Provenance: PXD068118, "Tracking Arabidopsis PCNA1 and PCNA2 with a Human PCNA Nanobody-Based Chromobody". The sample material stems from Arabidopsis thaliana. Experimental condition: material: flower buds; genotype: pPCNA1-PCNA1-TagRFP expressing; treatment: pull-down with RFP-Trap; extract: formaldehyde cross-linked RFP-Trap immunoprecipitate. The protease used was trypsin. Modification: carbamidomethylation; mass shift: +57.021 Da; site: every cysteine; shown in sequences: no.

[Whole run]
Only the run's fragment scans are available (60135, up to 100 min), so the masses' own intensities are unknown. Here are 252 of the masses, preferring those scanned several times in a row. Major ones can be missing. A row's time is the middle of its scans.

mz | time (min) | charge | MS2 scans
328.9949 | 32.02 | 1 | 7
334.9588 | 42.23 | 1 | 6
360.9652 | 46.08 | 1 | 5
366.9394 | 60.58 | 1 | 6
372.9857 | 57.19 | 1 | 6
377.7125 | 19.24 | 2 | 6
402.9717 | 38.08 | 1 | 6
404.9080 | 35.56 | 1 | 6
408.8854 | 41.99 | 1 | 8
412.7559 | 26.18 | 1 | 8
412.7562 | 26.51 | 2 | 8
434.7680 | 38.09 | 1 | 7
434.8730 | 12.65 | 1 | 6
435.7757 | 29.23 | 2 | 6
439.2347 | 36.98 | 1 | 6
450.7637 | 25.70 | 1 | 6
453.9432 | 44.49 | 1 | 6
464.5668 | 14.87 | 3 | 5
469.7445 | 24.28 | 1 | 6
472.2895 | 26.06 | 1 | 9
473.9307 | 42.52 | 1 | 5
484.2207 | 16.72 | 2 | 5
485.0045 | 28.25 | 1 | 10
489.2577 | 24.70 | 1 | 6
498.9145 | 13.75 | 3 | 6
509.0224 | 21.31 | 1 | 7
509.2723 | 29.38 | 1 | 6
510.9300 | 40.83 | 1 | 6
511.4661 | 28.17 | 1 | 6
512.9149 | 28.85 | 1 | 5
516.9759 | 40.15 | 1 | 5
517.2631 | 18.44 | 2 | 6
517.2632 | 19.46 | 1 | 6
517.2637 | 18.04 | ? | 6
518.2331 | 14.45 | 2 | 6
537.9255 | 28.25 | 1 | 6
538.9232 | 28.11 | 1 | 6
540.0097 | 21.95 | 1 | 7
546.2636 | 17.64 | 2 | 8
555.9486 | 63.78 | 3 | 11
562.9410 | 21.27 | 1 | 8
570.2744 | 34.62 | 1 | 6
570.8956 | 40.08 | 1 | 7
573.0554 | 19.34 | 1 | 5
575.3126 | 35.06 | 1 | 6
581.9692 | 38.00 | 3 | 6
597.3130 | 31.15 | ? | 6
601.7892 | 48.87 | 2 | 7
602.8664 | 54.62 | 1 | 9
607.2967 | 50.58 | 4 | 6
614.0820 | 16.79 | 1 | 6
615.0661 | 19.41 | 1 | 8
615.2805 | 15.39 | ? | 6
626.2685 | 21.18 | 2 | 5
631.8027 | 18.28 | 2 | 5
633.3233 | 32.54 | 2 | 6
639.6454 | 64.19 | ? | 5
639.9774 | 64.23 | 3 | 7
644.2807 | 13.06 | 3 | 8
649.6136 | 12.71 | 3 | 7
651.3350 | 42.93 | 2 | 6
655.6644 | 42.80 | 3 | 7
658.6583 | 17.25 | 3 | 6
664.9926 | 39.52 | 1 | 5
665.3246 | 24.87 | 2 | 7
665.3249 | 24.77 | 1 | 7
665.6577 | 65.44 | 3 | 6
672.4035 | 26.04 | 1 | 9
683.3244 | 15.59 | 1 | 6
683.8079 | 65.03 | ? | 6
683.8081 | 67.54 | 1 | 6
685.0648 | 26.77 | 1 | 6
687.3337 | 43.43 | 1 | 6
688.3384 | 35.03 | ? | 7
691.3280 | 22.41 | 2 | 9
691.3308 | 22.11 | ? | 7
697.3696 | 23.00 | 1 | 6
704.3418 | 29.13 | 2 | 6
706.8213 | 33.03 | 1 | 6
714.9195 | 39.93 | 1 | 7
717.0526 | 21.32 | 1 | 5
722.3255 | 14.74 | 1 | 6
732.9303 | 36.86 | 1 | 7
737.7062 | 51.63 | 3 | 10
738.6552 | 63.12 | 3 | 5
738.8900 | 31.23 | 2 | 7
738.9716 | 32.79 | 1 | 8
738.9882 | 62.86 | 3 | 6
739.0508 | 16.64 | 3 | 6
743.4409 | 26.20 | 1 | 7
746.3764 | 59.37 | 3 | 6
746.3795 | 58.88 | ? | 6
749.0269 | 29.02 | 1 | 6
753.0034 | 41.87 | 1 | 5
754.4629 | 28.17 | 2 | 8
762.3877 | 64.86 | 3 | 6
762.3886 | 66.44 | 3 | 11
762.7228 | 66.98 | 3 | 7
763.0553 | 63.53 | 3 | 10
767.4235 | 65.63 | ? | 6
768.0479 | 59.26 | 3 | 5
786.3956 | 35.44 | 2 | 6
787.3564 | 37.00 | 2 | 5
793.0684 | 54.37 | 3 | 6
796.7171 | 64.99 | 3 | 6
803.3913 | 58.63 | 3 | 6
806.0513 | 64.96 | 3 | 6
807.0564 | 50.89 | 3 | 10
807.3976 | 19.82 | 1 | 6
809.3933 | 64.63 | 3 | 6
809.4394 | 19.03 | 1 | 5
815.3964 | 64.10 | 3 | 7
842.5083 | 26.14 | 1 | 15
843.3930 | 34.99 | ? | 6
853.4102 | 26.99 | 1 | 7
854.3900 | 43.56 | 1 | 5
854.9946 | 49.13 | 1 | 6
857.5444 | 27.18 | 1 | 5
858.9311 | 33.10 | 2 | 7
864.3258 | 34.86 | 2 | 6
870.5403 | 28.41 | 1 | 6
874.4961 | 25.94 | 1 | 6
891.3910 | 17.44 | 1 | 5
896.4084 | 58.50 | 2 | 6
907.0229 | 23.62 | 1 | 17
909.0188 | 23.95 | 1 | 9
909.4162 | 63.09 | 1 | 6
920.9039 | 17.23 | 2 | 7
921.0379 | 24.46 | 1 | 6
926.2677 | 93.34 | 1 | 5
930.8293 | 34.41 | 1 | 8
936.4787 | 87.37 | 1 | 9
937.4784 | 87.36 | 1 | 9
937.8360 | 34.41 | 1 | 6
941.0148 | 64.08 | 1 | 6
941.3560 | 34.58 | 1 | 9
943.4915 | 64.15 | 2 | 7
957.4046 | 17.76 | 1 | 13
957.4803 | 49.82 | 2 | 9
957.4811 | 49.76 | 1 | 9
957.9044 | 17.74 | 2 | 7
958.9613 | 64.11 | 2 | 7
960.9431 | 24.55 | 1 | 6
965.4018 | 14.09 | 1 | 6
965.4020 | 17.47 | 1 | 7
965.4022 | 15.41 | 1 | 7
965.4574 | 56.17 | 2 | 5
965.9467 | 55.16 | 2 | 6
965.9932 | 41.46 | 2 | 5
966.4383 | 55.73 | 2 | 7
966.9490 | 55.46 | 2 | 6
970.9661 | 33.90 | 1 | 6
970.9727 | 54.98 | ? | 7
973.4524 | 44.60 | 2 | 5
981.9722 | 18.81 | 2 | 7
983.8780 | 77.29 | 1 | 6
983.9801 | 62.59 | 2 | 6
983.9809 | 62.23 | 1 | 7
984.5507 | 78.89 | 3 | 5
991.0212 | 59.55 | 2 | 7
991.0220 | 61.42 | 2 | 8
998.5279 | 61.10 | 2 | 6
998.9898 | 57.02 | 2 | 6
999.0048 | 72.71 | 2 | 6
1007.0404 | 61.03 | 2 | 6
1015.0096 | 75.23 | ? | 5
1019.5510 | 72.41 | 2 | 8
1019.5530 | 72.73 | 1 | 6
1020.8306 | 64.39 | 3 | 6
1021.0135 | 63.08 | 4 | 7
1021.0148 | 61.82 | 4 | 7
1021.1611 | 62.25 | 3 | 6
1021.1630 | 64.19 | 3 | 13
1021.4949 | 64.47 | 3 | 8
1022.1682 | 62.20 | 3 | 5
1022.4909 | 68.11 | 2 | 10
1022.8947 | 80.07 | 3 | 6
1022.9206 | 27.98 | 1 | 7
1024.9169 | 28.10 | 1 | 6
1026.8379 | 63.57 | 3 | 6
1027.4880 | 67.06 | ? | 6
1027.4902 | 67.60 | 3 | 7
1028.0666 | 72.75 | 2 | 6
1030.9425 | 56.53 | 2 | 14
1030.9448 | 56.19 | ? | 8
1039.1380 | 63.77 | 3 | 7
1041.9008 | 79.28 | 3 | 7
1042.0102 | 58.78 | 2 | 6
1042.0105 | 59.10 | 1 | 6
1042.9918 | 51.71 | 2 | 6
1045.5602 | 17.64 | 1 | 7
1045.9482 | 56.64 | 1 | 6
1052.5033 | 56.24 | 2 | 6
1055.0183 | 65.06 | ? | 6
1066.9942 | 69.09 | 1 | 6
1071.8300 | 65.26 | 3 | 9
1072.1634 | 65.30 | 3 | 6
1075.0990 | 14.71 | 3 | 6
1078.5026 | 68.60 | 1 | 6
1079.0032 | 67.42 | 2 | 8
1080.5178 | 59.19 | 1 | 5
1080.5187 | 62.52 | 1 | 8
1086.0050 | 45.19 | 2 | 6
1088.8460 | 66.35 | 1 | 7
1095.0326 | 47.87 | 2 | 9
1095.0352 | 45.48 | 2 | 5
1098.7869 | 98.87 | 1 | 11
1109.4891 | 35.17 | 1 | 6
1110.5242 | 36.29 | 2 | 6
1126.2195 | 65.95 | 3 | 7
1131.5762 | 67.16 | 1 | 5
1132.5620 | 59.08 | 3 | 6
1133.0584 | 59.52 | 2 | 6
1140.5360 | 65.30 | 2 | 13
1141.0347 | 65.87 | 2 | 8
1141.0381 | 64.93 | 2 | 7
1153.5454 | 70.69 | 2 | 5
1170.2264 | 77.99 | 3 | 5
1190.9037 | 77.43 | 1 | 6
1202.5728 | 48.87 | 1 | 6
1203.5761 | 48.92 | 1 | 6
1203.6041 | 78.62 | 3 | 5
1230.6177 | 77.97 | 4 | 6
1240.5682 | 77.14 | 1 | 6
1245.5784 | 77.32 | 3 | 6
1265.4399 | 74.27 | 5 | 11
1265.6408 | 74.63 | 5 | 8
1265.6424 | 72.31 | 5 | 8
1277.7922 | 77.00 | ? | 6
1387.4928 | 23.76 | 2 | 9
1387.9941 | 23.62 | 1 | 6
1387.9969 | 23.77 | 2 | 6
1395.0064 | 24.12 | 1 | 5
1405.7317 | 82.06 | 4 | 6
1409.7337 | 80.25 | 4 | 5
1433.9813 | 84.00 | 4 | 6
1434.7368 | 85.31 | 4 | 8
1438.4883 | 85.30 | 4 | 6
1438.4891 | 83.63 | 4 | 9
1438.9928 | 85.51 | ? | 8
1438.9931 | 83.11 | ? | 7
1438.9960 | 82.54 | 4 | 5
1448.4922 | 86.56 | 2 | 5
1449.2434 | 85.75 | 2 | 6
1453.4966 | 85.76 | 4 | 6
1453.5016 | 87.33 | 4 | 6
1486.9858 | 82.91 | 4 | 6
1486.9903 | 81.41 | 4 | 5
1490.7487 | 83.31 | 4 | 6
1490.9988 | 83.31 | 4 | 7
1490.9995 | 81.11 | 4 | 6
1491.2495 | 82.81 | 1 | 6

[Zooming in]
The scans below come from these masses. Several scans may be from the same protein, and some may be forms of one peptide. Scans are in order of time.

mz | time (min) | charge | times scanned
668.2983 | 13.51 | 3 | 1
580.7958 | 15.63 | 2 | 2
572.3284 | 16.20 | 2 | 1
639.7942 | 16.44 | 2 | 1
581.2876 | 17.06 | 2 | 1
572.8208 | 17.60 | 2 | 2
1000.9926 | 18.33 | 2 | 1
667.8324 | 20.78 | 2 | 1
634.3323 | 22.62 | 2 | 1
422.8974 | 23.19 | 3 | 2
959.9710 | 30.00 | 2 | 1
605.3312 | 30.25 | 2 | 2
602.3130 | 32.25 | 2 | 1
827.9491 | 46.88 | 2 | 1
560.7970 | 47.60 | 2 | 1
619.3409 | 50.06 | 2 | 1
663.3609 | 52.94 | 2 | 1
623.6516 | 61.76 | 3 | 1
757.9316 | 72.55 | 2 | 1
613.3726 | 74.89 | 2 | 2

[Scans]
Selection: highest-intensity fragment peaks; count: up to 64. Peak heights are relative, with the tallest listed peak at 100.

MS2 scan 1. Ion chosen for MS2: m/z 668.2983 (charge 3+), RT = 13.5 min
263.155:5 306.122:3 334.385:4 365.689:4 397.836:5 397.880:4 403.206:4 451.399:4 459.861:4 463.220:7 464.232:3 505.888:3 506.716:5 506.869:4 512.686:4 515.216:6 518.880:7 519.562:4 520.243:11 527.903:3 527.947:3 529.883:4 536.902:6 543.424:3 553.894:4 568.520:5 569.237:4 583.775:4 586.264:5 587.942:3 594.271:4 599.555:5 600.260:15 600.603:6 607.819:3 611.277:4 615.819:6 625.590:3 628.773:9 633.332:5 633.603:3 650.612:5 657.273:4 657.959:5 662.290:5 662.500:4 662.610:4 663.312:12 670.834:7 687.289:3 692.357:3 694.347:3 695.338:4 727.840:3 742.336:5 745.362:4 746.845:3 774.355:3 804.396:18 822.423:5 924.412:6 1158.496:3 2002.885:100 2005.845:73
Putative peptide: TSSSSM(ox)KGSCGIGGGIGGGSSR
Match confidence: 0.75
Other contenders: other (prob. 0.25)
From: Keratin, type I cytoskeletal 14 (KRT14, P02533, Homo sapiens) (or a close relative), a common contaminant, if the peptide is right
Interpreted peaks: y5 = 463.220 | y6 = 520.243 | b12^2+ = 600.260 | y14^2+ = 611.277 | b13^2+ = 628.773 | y7 = 633.332 | b14^2+ = 657.273 | p-18^3+ = 662.290 | y16-17^2+ = 695.338 | b16^2+ = 742.336 | y10 = 804.396 | p = 2002.885

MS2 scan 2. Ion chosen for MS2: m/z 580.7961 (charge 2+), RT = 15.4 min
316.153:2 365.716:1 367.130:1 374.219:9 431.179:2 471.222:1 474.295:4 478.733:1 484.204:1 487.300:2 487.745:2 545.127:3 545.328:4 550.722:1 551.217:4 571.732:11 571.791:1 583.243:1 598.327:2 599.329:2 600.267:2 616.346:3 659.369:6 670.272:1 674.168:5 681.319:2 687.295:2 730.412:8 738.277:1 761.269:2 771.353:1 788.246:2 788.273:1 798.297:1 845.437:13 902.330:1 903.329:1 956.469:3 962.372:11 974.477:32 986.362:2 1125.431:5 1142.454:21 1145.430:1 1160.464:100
Putative peptide: SVEDANAVVEK
Match confidence: 0.99
From: Small ribosomal subunit protein cS22 (PSRP2, Q8VYM4)
Interpreted peaks: b3 = 316.153 | b4 = 431.179 | y4 = 474.295 | y9-18^2+ = 478.733 | b5-18 = 484.204 | y9^2+ = 487.745 | y5 = 545.328 | p-18^2+ = 571.791 | y6 = 659.369 | b7-17 = 670.272 | b7 = 687.295 | y7 = 730.412 | y8 = 845.437 | y9-18 = 956.469 | y9 = 974.477

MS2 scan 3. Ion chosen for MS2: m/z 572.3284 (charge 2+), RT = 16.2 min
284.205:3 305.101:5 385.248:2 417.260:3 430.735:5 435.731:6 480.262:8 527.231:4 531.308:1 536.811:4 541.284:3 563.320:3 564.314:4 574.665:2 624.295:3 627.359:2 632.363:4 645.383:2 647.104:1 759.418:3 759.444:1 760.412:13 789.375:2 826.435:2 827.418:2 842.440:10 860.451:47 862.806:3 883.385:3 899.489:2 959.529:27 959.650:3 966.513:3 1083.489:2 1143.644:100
Putative peptide: AIVTDLNNKR
Match confidence: 0.99
From: Large ribosomal subunit protein uL4c (RPL4, O50061)
Interpreted peaks: b4 = 385.248 | y3 = 417.260 | y7^2+ = 430.735 | y8^2+ = 480.262 | y4 = 531.308 | y9^2+ = 536.811 | p-18^2+ = 563.320 | y5-17 = 627.359 | y6 = 759.418 | y7-18 = 842.440 | y7 = 860.451 | y8 = 959.529

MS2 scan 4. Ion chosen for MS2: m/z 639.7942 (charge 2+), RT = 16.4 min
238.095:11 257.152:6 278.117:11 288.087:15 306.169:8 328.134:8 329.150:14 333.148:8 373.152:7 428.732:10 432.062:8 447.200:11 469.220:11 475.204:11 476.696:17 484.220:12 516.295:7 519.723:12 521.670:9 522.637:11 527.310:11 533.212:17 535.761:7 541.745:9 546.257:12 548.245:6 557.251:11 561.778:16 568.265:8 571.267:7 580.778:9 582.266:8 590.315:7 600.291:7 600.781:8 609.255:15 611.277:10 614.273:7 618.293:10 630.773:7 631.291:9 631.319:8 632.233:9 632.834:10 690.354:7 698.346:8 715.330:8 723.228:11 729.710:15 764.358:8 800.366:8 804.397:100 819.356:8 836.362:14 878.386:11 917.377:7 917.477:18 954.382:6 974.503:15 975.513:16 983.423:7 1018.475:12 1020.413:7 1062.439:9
Putative peptide: GSCGIGGGIGGGSSR
Match confidence: 0.90
From: Keratin, type I cytoskeletal 14 (KRT14, P02533, Homo sapiens) (or a close relative), a common contaminant
Interpreted peaks: a5 = 447.200 | b5 = 475.204 | y14^2+ = 611.277 | p-17^2+ = 631.291 | y8 = 690.354 | y10 = 804.397 | y11 = 917.477 | y12 = 974.503 | y12 13C = 975.513

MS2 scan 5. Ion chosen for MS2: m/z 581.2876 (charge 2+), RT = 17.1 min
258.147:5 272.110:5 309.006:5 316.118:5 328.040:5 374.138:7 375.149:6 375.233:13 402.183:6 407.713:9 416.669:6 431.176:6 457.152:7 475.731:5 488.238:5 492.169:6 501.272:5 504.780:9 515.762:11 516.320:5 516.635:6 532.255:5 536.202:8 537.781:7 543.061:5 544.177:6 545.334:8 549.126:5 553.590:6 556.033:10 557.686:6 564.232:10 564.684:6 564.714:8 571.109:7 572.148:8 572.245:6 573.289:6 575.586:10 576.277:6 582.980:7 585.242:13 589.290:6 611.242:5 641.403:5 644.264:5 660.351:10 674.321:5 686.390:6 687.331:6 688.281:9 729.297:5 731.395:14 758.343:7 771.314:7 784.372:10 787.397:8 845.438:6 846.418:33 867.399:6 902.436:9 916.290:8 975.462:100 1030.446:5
Against scan 2, this peptide measures about 0.98 Da heavier. Shared peaks include scan 2's b4 and y5. Shifted by that mass: scan 2's b7 to 688.281, y6 to 660.351, y7 to 731.395, y8 to 846.418, y9 to 975.462.
Putative peptide: SVEDAN(deam)AVVEK
Match confidence: 0.98
From: Small ribosomal subunit protein cS22 (PSRP2, Q8VYM4)
Interpreted peaks: y2-18 = 258.147 | b4 = 431.176 | y9^2+ = 488.238 | y5 = 545.334 | y6 = 660.351 | b7 = 688.281 | y7 = 731.395 | y8 = 846.418 | y9 = 975.462

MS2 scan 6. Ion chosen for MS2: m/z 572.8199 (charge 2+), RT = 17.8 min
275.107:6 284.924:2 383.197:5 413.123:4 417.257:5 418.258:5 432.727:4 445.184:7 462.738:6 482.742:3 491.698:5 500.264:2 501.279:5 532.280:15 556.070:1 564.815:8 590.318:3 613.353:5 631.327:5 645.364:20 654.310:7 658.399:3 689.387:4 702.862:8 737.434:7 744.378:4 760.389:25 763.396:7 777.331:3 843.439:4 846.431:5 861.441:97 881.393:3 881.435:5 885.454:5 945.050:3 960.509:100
Relative to scan 3, the neutral mass is about 0.98 Da heavier. Shared peaks include scan 3's y3. Shifted by that mass: that scan's y4 to 532.280, y6 to 760.389, y7 to 861.441, y8 to 960.509.
Putative peptide: AIVTDLN(deam)NKR
Match confidence: 0.90
From: Large ribosomal subunit protein uL4c (RPL4, O50061)
Interpreted peaks: y3 = 417.257 | b5 = 500.264 | y4 = 532.280 | b6 = 613.353 | y5 = 645.364 | y6 = 760.389 | y7-18 = 843.439 | y7 = 861.441 | y8 = 960.509

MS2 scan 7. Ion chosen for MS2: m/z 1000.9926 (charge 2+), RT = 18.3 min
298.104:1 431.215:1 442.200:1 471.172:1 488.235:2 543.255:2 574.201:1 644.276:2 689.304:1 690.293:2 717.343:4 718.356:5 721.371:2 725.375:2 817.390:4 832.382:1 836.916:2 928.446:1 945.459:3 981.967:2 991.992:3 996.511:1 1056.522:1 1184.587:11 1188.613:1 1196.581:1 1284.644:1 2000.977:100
Putative peptide: VTETEEKPAALDPSSEAAR
Match confidence: 0.90
From: Small ribosomal subunit protein cS22 (PSRP2, Q8VYM4)
Interpreted peaks: b4 = 431.215 | TEEK internal = 488.235 | b6 = 689.304 | y7 = 717.343 | y14^2+ = 721.371 | b7 = 817.390 | y8 = 832.382 | y9-17 = 928.446 | y9 = 945.459 | p-18^2+ = 991.992 | b10 = 1056.522 | y12 = 1184.587 | b12 = 1284.644 | p = 2000.977

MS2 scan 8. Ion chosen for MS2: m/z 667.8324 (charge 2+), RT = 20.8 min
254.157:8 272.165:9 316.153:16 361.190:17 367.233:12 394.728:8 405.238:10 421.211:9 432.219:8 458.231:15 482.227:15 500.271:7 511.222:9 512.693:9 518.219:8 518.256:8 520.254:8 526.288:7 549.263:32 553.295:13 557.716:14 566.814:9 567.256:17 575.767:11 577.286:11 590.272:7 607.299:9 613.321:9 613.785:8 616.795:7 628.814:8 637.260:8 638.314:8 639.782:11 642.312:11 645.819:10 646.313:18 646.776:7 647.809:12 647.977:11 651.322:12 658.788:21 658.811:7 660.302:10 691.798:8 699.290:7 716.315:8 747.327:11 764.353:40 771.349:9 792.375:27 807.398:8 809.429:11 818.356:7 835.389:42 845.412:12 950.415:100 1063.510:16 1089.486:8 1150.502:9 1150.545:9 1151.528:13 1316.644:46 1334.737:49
Putative peptide: ALSIDANTESASR
Match confidence: 0.99
From: Protein high chlorophyll fluorescent 107 (HCF107, Q8RWG2)
Interpreted peaks: b3 = 272.165 | SID internal = 316.153 | b4-18 = 367.233 | b5 = 500.271 | y5 = 549.263 | b6-18 = 553.295 | y11-17^2+ = 567.256 | y11^2+ = 575.767 | y7-17 = 747.327 | y7 = 764.353 | y8-17 = 818.356 | y8 = 835.389 | y9 = 950.415 | y10 = 1063.510 | y11 = 1150.545

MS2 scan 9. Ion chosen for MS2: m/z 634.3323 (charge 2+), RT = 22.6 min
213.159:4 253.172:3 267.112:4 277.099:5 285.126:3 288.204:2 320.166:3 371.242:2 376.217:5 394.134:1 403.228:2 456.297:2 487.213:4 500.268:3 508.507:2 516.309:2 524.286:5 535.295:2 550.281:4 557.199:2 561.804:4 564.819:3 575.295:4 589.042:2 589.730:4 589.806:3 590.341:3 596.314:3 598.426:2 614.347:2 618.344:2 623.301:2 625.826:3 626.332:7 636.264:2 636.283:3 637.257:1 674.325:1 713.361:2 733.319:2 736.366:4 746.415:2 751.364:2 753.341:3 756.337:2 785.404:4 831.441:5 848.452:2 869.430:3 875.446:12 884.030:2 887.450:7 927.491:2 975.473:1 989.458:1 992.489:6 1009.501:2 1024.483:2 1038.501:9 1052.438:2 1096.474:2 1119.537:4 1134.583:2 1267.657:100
Putative peptide: TKYETELN(deam)LR
Match confidence: 0.85
Other contenders: other (prob. 0.15)
From: Keratin, type I cytoskeletal 14 (KRT14, P02533, Homo sapiens) (or a close relative), a common contaminant
Interpreted peaks: y2 = 288.204 | y3 = 403.228 | y4 = 516.309 | y9-17^2+ = 575.295 | b5 = 623.301 | p-17^2+ = 625.826 | y6 = 746.415 | y7 = 875.446 | y8 = 1038.501

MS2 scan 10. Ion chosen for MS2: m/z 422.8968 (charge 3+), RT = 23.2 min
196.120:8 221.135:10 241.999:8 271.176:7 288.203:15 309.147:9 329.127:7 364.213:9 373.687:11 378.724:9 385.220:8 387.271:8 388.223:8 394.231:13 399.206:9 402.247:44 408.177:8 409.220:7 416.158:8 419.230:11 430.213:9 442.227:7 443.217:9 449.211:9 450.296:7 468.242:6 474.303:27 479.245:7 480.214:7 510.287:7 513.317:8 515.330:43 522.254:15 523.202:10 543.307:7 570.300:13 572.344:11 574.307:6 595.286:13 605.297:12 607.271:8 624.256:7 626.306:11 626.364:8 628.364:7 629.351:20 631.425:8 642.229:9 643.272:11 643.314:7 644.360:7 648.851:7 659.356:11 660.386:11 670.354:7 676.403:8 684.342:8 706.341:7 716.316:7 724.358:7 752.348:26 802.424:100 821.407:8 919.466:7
Compared with scan 9, the neutral mass is about 0.98 Da lighter. Recurring here: scan 9's y2. Moved by the same mass: that scan's y3 to 402.247, y4 to 515.330.
Putative peptide: TKYETELNLR
Match confidence: 0.99
From: Keratin, type I cytoskeletal 14 (KRT14, P02533, Homo sapiens) (or a close relative), a common contaminant
Interpreted peaks: y2-17 = 271.176 | y2 = 288.203 | y6-18^2+ = 364.213 | y3-17 = 385.220 | y3 = 402.247 | y4 = 515.330 | b4 = 522.254 | YETE internal = 523.202 | y9-18^2+ = 574.307 | b5-18 = 605.297 | y5-18 = 626.364 | b6 = 752.348

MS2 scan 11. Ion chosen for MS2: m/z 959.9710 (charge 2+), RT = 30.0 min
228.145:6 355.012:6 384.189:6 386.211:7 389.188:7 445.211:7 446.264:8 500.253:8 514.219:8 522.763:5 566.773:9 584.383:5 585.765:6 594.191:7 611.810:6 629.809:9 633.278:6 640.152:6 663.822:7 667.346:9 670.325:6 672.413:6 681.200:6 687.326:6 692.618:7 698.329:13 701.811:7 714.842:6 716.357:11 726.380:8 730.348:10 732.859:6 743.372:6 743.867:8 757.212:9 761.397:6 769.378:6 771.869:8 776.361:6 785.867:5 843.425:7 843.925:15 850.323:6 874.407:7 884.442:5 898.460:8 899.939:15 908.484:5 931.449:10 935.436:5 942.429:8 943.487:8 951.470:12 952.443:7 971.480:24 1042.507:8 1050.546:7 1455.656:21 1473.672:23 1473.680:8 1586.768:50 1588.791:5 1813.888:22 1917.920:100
Putative peptide: TEELNREVATNSELVQS
Match confidence: 0.80
Other contenders: other (prob. 0.20)
From: Keratin, type I cytoskeletal 14 (KRT14, P02533, Homo sapiens) (or a close relative), a common contaminant, if the peptide is right
Interpreted peaks: y4 = 446.264 | b12-18^2+ = 663.822 | b6 = 743.372 | b15^2+ = 843.425 | b16-18^2+ = 898.460 | y9-17 = 931.449 | a8 = 943.487 | p-17^2+ = 951.470 | b8 = 971.480 | b9 = 1042.507 | b13-18 = 1455.656 | b13 = 1473.680 | b14 = 1586.768 | b16 = 1813.888

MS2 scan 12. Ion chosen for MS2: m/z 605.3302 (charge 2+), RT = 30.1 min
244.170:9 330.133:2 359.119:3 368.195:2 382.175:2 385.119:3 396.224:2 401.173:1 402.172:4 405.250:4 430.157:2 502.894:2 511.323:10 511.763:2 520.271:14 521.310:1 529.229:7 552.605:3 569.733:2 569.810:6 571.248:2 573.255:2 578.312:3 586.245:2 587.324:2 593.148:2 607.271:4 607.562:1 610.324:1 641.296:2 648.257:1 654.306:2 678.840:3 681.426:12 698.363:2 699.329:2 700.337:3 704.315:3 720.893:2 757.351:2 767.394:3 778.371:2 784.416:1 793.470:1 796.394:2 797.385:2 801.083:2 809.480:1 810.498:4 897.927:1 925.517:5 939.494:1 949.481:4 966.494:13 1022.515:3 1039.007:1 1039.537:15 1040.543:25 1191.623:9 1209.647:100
Putative peptide: AVN(deam)DQGLGPIPK
Match confidence: 0.90
From: Subtilisin-like protease SBT3.13 (SBT3.13, Q8GUK4)
Interpreted peaks: y2 = 244.170 | N(deam)DQ internal = 359.119 | b4 = 401.173 | y8^2+ = 405.250 | y5 = 511.323 | y10-17^2+ = 511.763 | y10^2+ = 520.271 | b5 = 529.229 | y11^2+ = 569.810 | b6 = 586.245 | y7 = 681.426 | b7 = 699.329 | y8 = 809.480 | b10-17 = 949.481 | b10 = 966.494 | y10-17 = 1022.515 | y10 = 1039.537 | p = 1209.647

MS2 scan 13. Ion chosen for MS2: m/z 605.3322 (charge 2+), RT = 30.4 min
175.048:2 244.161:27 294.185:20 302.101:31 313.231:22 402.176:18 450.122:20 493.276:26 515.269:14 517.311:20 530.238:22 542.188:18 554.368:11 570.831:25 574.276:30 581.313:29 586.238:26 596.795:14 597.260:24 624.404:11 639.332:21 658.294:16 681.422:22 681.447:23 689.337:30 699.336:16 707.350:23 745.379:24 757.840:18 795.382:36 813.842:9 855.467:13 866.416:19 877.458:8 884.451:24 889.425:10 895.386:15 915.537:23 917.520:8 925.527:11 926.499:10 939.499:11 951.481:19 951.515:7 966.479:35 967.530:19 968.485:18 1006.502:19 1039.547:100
Putative peptide: AVN(deam)DQGLGPIPK
Match confidence: 0.35
Other contenders: AVNDQ(deam)GLGPIPK (prob. 0.05); other (prob. 0.60)
Localization is not certain.
From: Subtilisin-like protease SBT3.13 (SBT3.13, Q8GUK4), if the peptide is right
Interpreted peaks (top candidate): y2 = 244.161 | b6 = 586.238 | y6 = 624.404 | y7 = 681.422 | b7 = 699.336 | b10 = 966.479 | y10 = 1039.547

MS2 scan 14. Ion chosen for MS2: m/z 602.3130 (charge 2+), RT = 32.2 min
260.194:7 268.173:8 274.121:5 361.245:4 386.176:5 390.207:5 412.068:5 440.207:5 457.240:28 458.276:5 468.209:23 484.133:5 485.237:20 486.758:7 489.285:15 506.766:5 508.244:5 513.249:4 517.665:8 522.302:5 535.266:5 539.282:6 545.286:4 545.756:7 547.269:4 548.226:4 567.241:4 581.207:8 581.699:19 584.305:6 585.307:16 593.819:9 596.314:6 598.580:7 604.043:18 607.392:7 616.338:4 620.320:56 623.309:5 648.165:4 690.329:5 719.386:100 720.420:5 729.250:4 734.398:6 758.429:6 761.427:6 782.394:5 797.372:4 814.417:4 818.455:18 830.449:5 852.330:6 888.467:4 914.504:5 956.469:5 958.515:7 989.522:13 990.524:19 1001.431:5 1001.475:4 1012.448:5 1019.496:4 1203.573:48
Putative peptide: DVGNVVMVTGGR
Match confidence: 0.99
From: Small ribosomal subunit protein eS4z (RPS4A, Q93VH9) (or a close relative)
Interpreted peaks: y4 = 390.207 | a5 = 457.240 | b5-17 = 468.209 | b5 = 485.237 | y10-17^2+ = 486.758 | y5 = 489.285 | b6 = 584.305 | y6 = 620.320 | y7 = 719.386 | b8 = 814.417 | y8 = 818.455 | y9-18 = 914.504 | y10 = 989.522

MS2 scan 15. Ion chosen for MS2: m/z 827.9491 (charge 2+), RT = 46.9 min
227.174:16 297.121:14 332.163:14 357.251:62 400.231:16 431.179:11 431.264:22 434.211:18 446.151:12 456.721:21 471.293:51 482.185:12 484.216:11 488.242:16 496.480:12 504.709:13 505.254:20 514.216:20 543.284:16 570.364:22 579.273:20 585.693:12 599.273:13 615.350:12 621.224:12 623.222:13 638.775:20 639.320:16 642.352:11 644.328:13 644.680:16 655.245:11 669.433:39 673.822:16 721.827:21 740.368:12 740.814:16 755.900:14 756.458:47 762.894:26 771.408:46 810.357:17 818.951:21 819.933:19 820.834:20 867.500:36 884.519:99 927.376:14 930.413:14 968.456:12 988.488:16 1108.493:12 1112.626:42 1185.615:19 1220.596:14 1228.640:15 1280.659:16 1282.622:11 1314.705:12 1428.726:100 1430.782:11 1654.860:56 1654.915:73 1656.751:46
Putative peptide: IINSDEVQSVVNPIK
Match confidence: 0.99
From: Large ribosomal subunit protein uL4y (RPL4D, P49691)
Interpreted peaks: b2 = 227.174 | y3 = 357.251 | SDEV internal = 431.179 | NSDE internal = 446.151 | y4 = 471.293 | b5 = 543.284 | y5 = 570.364 | y6 = 669.433 | y7 = 756.458 | y14-17^2+ = 762.894 | y14^2+ = 771.408 | p-18^2+ = 818.951 | y8-17 = 867.500 | y8 = 884.519 | b9-18 = 968.456 | y10 = 1112.626 | b12-18 = 1280.659 | y12 = 1314.705 | y13 = 1428.726

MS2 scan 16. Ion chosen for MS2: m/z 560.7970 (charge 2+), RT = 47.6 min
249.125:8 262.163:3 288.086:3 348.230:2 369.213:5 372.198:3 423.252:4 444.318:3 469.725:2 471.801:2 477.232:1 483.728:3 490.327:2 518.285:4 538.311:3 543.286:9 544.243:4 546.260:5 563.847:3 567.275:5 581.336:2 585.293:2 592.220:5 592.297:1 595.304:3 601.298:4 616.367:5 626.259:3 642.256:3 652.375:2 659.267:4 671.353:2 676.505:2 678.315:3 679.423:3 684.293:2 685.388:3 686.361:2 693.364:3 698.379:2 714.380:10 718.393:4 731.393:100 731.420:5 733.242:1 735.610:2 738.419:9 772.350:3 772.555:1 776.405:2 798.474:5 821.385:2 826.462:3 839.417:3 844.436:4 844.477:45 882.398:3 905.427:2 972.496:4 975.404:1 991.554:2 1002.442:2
Putative peptide: EFLN(deam)GDLIAK
Match confidence: 0.99
From: Photosystem I reaction center subunit III, chloroplastic (PSAF, Q9SHE8)
Interpreted peaks: a2 = 249.125 | y4 = 444.318 | b5-18 = 544.243 | y6 = 616.367 | b6-18 = 659.267 | y7 = 731.393 | b7-18 = 772.350 | y8-18 = 826.462 | y8 = 844.477 | y9 = 991.554

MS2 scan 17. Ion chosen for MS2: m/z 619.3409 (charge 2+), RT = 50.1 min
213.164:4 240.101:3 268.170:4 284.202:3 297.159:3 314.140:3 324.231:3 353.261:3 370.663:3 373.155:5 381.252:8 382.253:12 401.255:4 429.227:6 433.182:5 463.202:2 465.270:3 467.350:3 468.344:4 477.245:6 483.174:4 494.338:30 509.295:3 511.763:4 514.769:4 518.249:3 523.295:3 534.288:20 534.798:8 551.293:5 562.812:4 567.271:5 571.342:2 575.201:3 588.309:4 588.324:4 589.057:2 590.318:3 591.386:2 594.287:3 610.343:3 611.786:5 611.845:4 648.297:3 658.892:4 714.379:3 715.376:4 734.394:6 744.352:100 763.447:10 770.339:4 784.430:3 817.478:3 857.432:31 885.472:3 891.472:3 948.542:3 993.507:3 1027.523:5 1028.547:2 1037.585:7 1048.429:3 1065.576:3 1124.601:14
Putative peptide: IGPILPEDIDR
Match confidence: 0.99
From: AT2G34560 protein (CCP1, B9DGC0)
Interpreted peaks: b3 = 268.170 | PIL internal = 324.231 | b4 = 381.252 | y7^2+ = 429.227 | y8-17^2+ = 477.245 | b5 = 494.338 | y4 = 518.249 | y9^2+ = 534.288 | y10^2+ = 562.812 | b6 = 591.386 | p-18^2+ = 610.343 | y6 = 744.352 | y7 = 857.432 | b9 = 948.542 | y10 = 1124.601

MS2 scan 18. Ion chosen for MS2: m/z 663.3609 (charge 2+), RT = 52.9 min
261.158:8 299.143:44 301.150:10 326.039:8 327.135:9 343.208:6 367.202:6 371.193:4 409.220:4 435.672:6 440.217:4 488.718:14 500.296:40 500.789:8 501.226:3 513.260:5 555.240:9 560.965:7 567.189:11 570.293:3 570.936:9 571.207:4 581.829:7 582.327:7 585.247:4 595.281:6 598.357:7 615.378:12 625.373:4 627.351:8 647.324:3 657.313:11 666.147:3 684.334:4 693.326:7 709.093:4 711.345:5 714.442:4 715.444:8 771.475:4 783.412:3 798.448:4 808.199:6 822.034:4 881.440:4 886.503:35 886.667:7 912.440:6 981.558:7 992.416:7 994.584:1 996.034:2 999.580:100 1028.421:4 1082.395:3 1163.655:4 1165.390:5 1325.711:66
Putative peptide: YYLN(deam)GVVAAIGGK
Match confidence: 0.99
From: Subtilisin-like protease SBT3.13 (SBT3.13, Q8GUK4)
Interpreted peaks: y3 = 261.158 | a2 = 299.143 | b2 = 327.135 | N(deam)GVV internal = 371.193 | b3 = 440.217 | y11^2+ = 500.296 | b4 = 555.240 | y12^2+ = 581.829 | y12^2+ 13C = 582.327 | y7-17 = 598.357 | y7 = 615.378 | b6-18 = 693.326 | b6 = 711.345 | y8 = 714.442 | y9 = 771.475 | b8 = 881.440 | y10 = 886.503 | y11 = 999.580 | p = 1325.711

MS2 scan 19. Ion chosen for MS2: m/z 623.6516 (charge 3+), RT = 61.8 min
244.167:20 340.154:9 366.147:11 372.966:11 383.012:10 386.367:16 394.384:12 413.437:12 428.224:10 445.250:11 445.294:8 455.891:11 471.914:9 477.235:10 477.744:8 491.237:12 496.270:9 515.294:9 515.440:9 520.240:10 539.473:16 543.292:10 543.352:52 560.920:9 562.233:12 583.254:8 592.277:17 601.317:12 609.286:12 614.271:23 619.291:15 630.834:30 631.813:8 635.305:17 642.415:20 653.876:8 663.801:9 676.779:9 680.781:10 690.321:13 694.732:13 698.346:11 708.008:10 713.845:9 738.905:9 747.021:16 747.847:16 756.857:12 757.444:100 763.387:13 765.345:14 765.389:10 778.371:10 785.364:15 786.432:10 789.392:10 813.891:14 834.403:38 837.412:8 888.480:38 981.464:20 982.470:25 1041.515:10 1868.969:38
Putative peptide: TDKTYPAGFMDVVSIPK
Match confidence: 0.99
From: Small ribosomal subunit protein eS4z (RPS4A, Q93VH9) (or a close relative)
Interpreted peaks: y2 = 244.167 | b9^2+ = 491.237 | y5 = 543.352 | b5 = 609.286 | b11^2+ = 614.271 | y12^2+ = 630.834 | y6 = 642.415 | b12^2+ = 663.801 | b14-18^2+ = 747.847 | b14^2+ = 756.857 | y7 = 757.444 | b8 = 834.403 | y8 = 888.480 | b9 = 981.464

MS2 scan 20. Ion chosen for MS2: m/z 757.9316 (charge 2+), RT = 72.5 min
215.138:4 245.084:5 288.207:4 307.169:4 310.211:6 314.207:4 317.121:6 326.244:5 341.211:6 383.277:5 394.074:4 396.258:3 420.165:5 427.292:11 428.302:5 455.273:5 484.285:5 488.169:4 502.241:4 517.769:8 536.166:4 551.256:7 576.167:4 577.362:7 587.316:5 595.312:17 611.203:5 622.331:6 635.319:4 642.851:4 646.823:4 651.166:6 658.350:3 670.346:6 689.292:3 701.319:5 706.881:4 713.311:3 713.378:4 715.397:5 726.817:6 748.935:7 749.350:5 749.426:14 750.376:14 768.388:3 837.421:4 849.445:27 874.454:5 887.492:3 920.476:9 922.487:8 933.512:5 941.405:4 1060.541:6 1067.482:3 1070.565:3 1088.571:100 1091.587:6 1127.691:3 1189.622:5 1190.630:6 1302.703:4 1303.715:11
Putative peptide: LVLTPAAVEFLN(deam)AR
Match confidence: 0.75
Other contenders: other (prob. 0.25)
From: Large ribosomal subunit protein uL4c (RPL4, O50061), if the peptide is right
Interpreted peaks: LT internal = 215.138 | VLT internal = 314.207 | b3 = 326.244 | b4 = 427.292 | b6-18 = 577.362 | y11^2+ = 595.312 | y12-18^2+ = 642.851 | p-18^2+ = 748.935 | p-17^2+ = 749.426 | y6 = 750.376 | y7 = 849.445 | y8 = 920.476 | y10-18 = 1070.565 | y10 = 1088.571 | y11 = 1189.622 | y11 13C = 1190.630 | y12 = 1302.703

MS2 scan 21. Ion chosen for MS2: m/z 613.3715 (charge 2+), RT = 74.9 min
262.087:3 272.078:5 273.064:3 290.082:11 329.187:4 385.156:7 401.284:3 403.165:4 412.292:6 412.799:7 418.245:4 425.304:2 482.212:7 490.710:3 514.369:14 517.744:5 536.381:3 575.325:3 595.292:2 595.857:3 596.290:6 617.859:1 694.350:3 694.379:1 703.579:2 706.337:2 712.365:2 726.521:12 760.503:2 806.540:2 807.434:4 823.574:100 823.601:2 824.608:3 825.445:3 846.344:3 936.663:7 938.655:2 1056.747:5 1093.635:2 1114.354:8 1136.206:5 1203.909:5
Putative peptide: ECLPLVLIIR
Match confidence: 0.99
From: Small ribosomal subunit protein eS4z (RPS4A, Q93VH9) (or a close relative)
Interpreted peaks: a2 = 262.087 | b2 = 290.082 | b3-18 = 385.156 | y3 = 401.284 | b3 = 403.165 | y7^2+ = 412.292 | b4-18 = 482.212 | y4 = 514.369 | PLVLI internal = 536.381 | b5-18 = 595.292 | b6-18 = 694.350 | b6 = 712.365 | y6 = 726.521 | y7-17 = 806.540 | b7-18 = 807.434 | y7 = 823.574 | b7 = 825.445 | y8 = 936.663

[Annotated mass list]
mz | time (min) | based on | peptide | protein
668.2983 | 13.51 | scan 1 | TSSSSM(ox)KGSCGIGGGIGGGSSR (uncertain) | KRT14 of Homo sapiens (or a close relative), a contaminant, if the peptide is right
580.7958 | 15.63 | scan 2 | SVEDANAVVEK | PSRP2
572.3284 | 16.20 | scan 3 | AIVTDLNNKR | RPL4
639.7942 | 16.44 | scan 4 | GSCGIGGGIGGGSSR | KRT14 of Homo sapiens (or a close relative), a contaminant
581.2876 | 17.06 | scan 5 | SVEDAN(deam)AVVEK | PSRP2
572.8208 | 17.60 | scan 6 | AIVTDLN(deam)NKR | RPL4
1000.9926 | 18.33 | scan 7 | VTETEEKPAALDPSSEAAR | PSRP2
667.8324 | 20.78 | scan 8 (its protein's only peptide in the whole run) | ALSIDANTESASR | HCF107 (rests on one peptide)
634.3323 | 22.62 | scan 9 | TKYETELN(deam)LR | KRT14 of Homo sapiens (or a close relative), a contaminant
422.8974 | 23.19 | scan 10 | TKYETELNLR | KRT14 of Homo sapiens (or a close relative), a contaminant
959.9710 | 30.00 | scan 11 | TEELNREVATNSELVQS (uncertain) | KRT14 of Homo sapiens (or a close relative), a contaminant, if the peptide is right
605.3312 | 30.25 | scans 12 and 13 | AVN(deam)DQGLGPIPK | SBT3.13
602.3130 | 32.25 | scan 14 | DVGNVVMVTGGR | RPS4A (or a close relative)
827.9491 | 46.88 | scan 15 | IINSDEVQSVVNPIK | RPL4D
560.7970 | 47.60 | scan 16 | EFLN(deam)GDLIAK | PSAF
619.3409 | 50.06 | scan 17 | IGPILPEDIDR | CCP1
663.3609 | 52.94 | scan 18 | YYLN(deam)GVVAAIGGK | SBT3.13
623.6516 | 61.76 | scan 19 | TDKTYPAGFMDVVSIPK | RPS4A (or a close relative)
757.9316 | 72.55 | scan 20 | LVLTPAAVEFLN(deam)AR (uncertain) | RPL4, if the peptide is right
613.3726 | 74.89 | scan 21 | ECLPLVLIIR | RPS4A (or a close relative)

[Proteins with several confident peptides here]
- Scans 2, 5 and 7: 2 peptides of Small ribosomal subunit protein cS22 (PSRP2, Q8VYM4). These scans cover residues 58-76 and 126-136 of its 253 residues.
- Scans 4, 9 and 10: 2 peptides of Keratin, type I cytoskeletal 14 (KRT14, P02533, Homo sapiens), a common contaminant. These scans cover residues 16-30 and 202-211 of its 472 residues. Scans 1 and 11 may belong here too.
- Scans 12 and 18: 2 peptides of Subtilisin-like protease SBT3.13 (SBT3.13, Q8GUK4). These scans cover residues 171-182 and 209-221 of its 766 residues. Scan 13 may belong here too.
- Scans 14, 19 and 21: 3 peptides of Small ribosomal subunit protein eS4z (RPS4A, Q93VH9). These scans cover residues 40-49, 78-94 and 176-187 of its 261 residues. Each could also come from a close relative.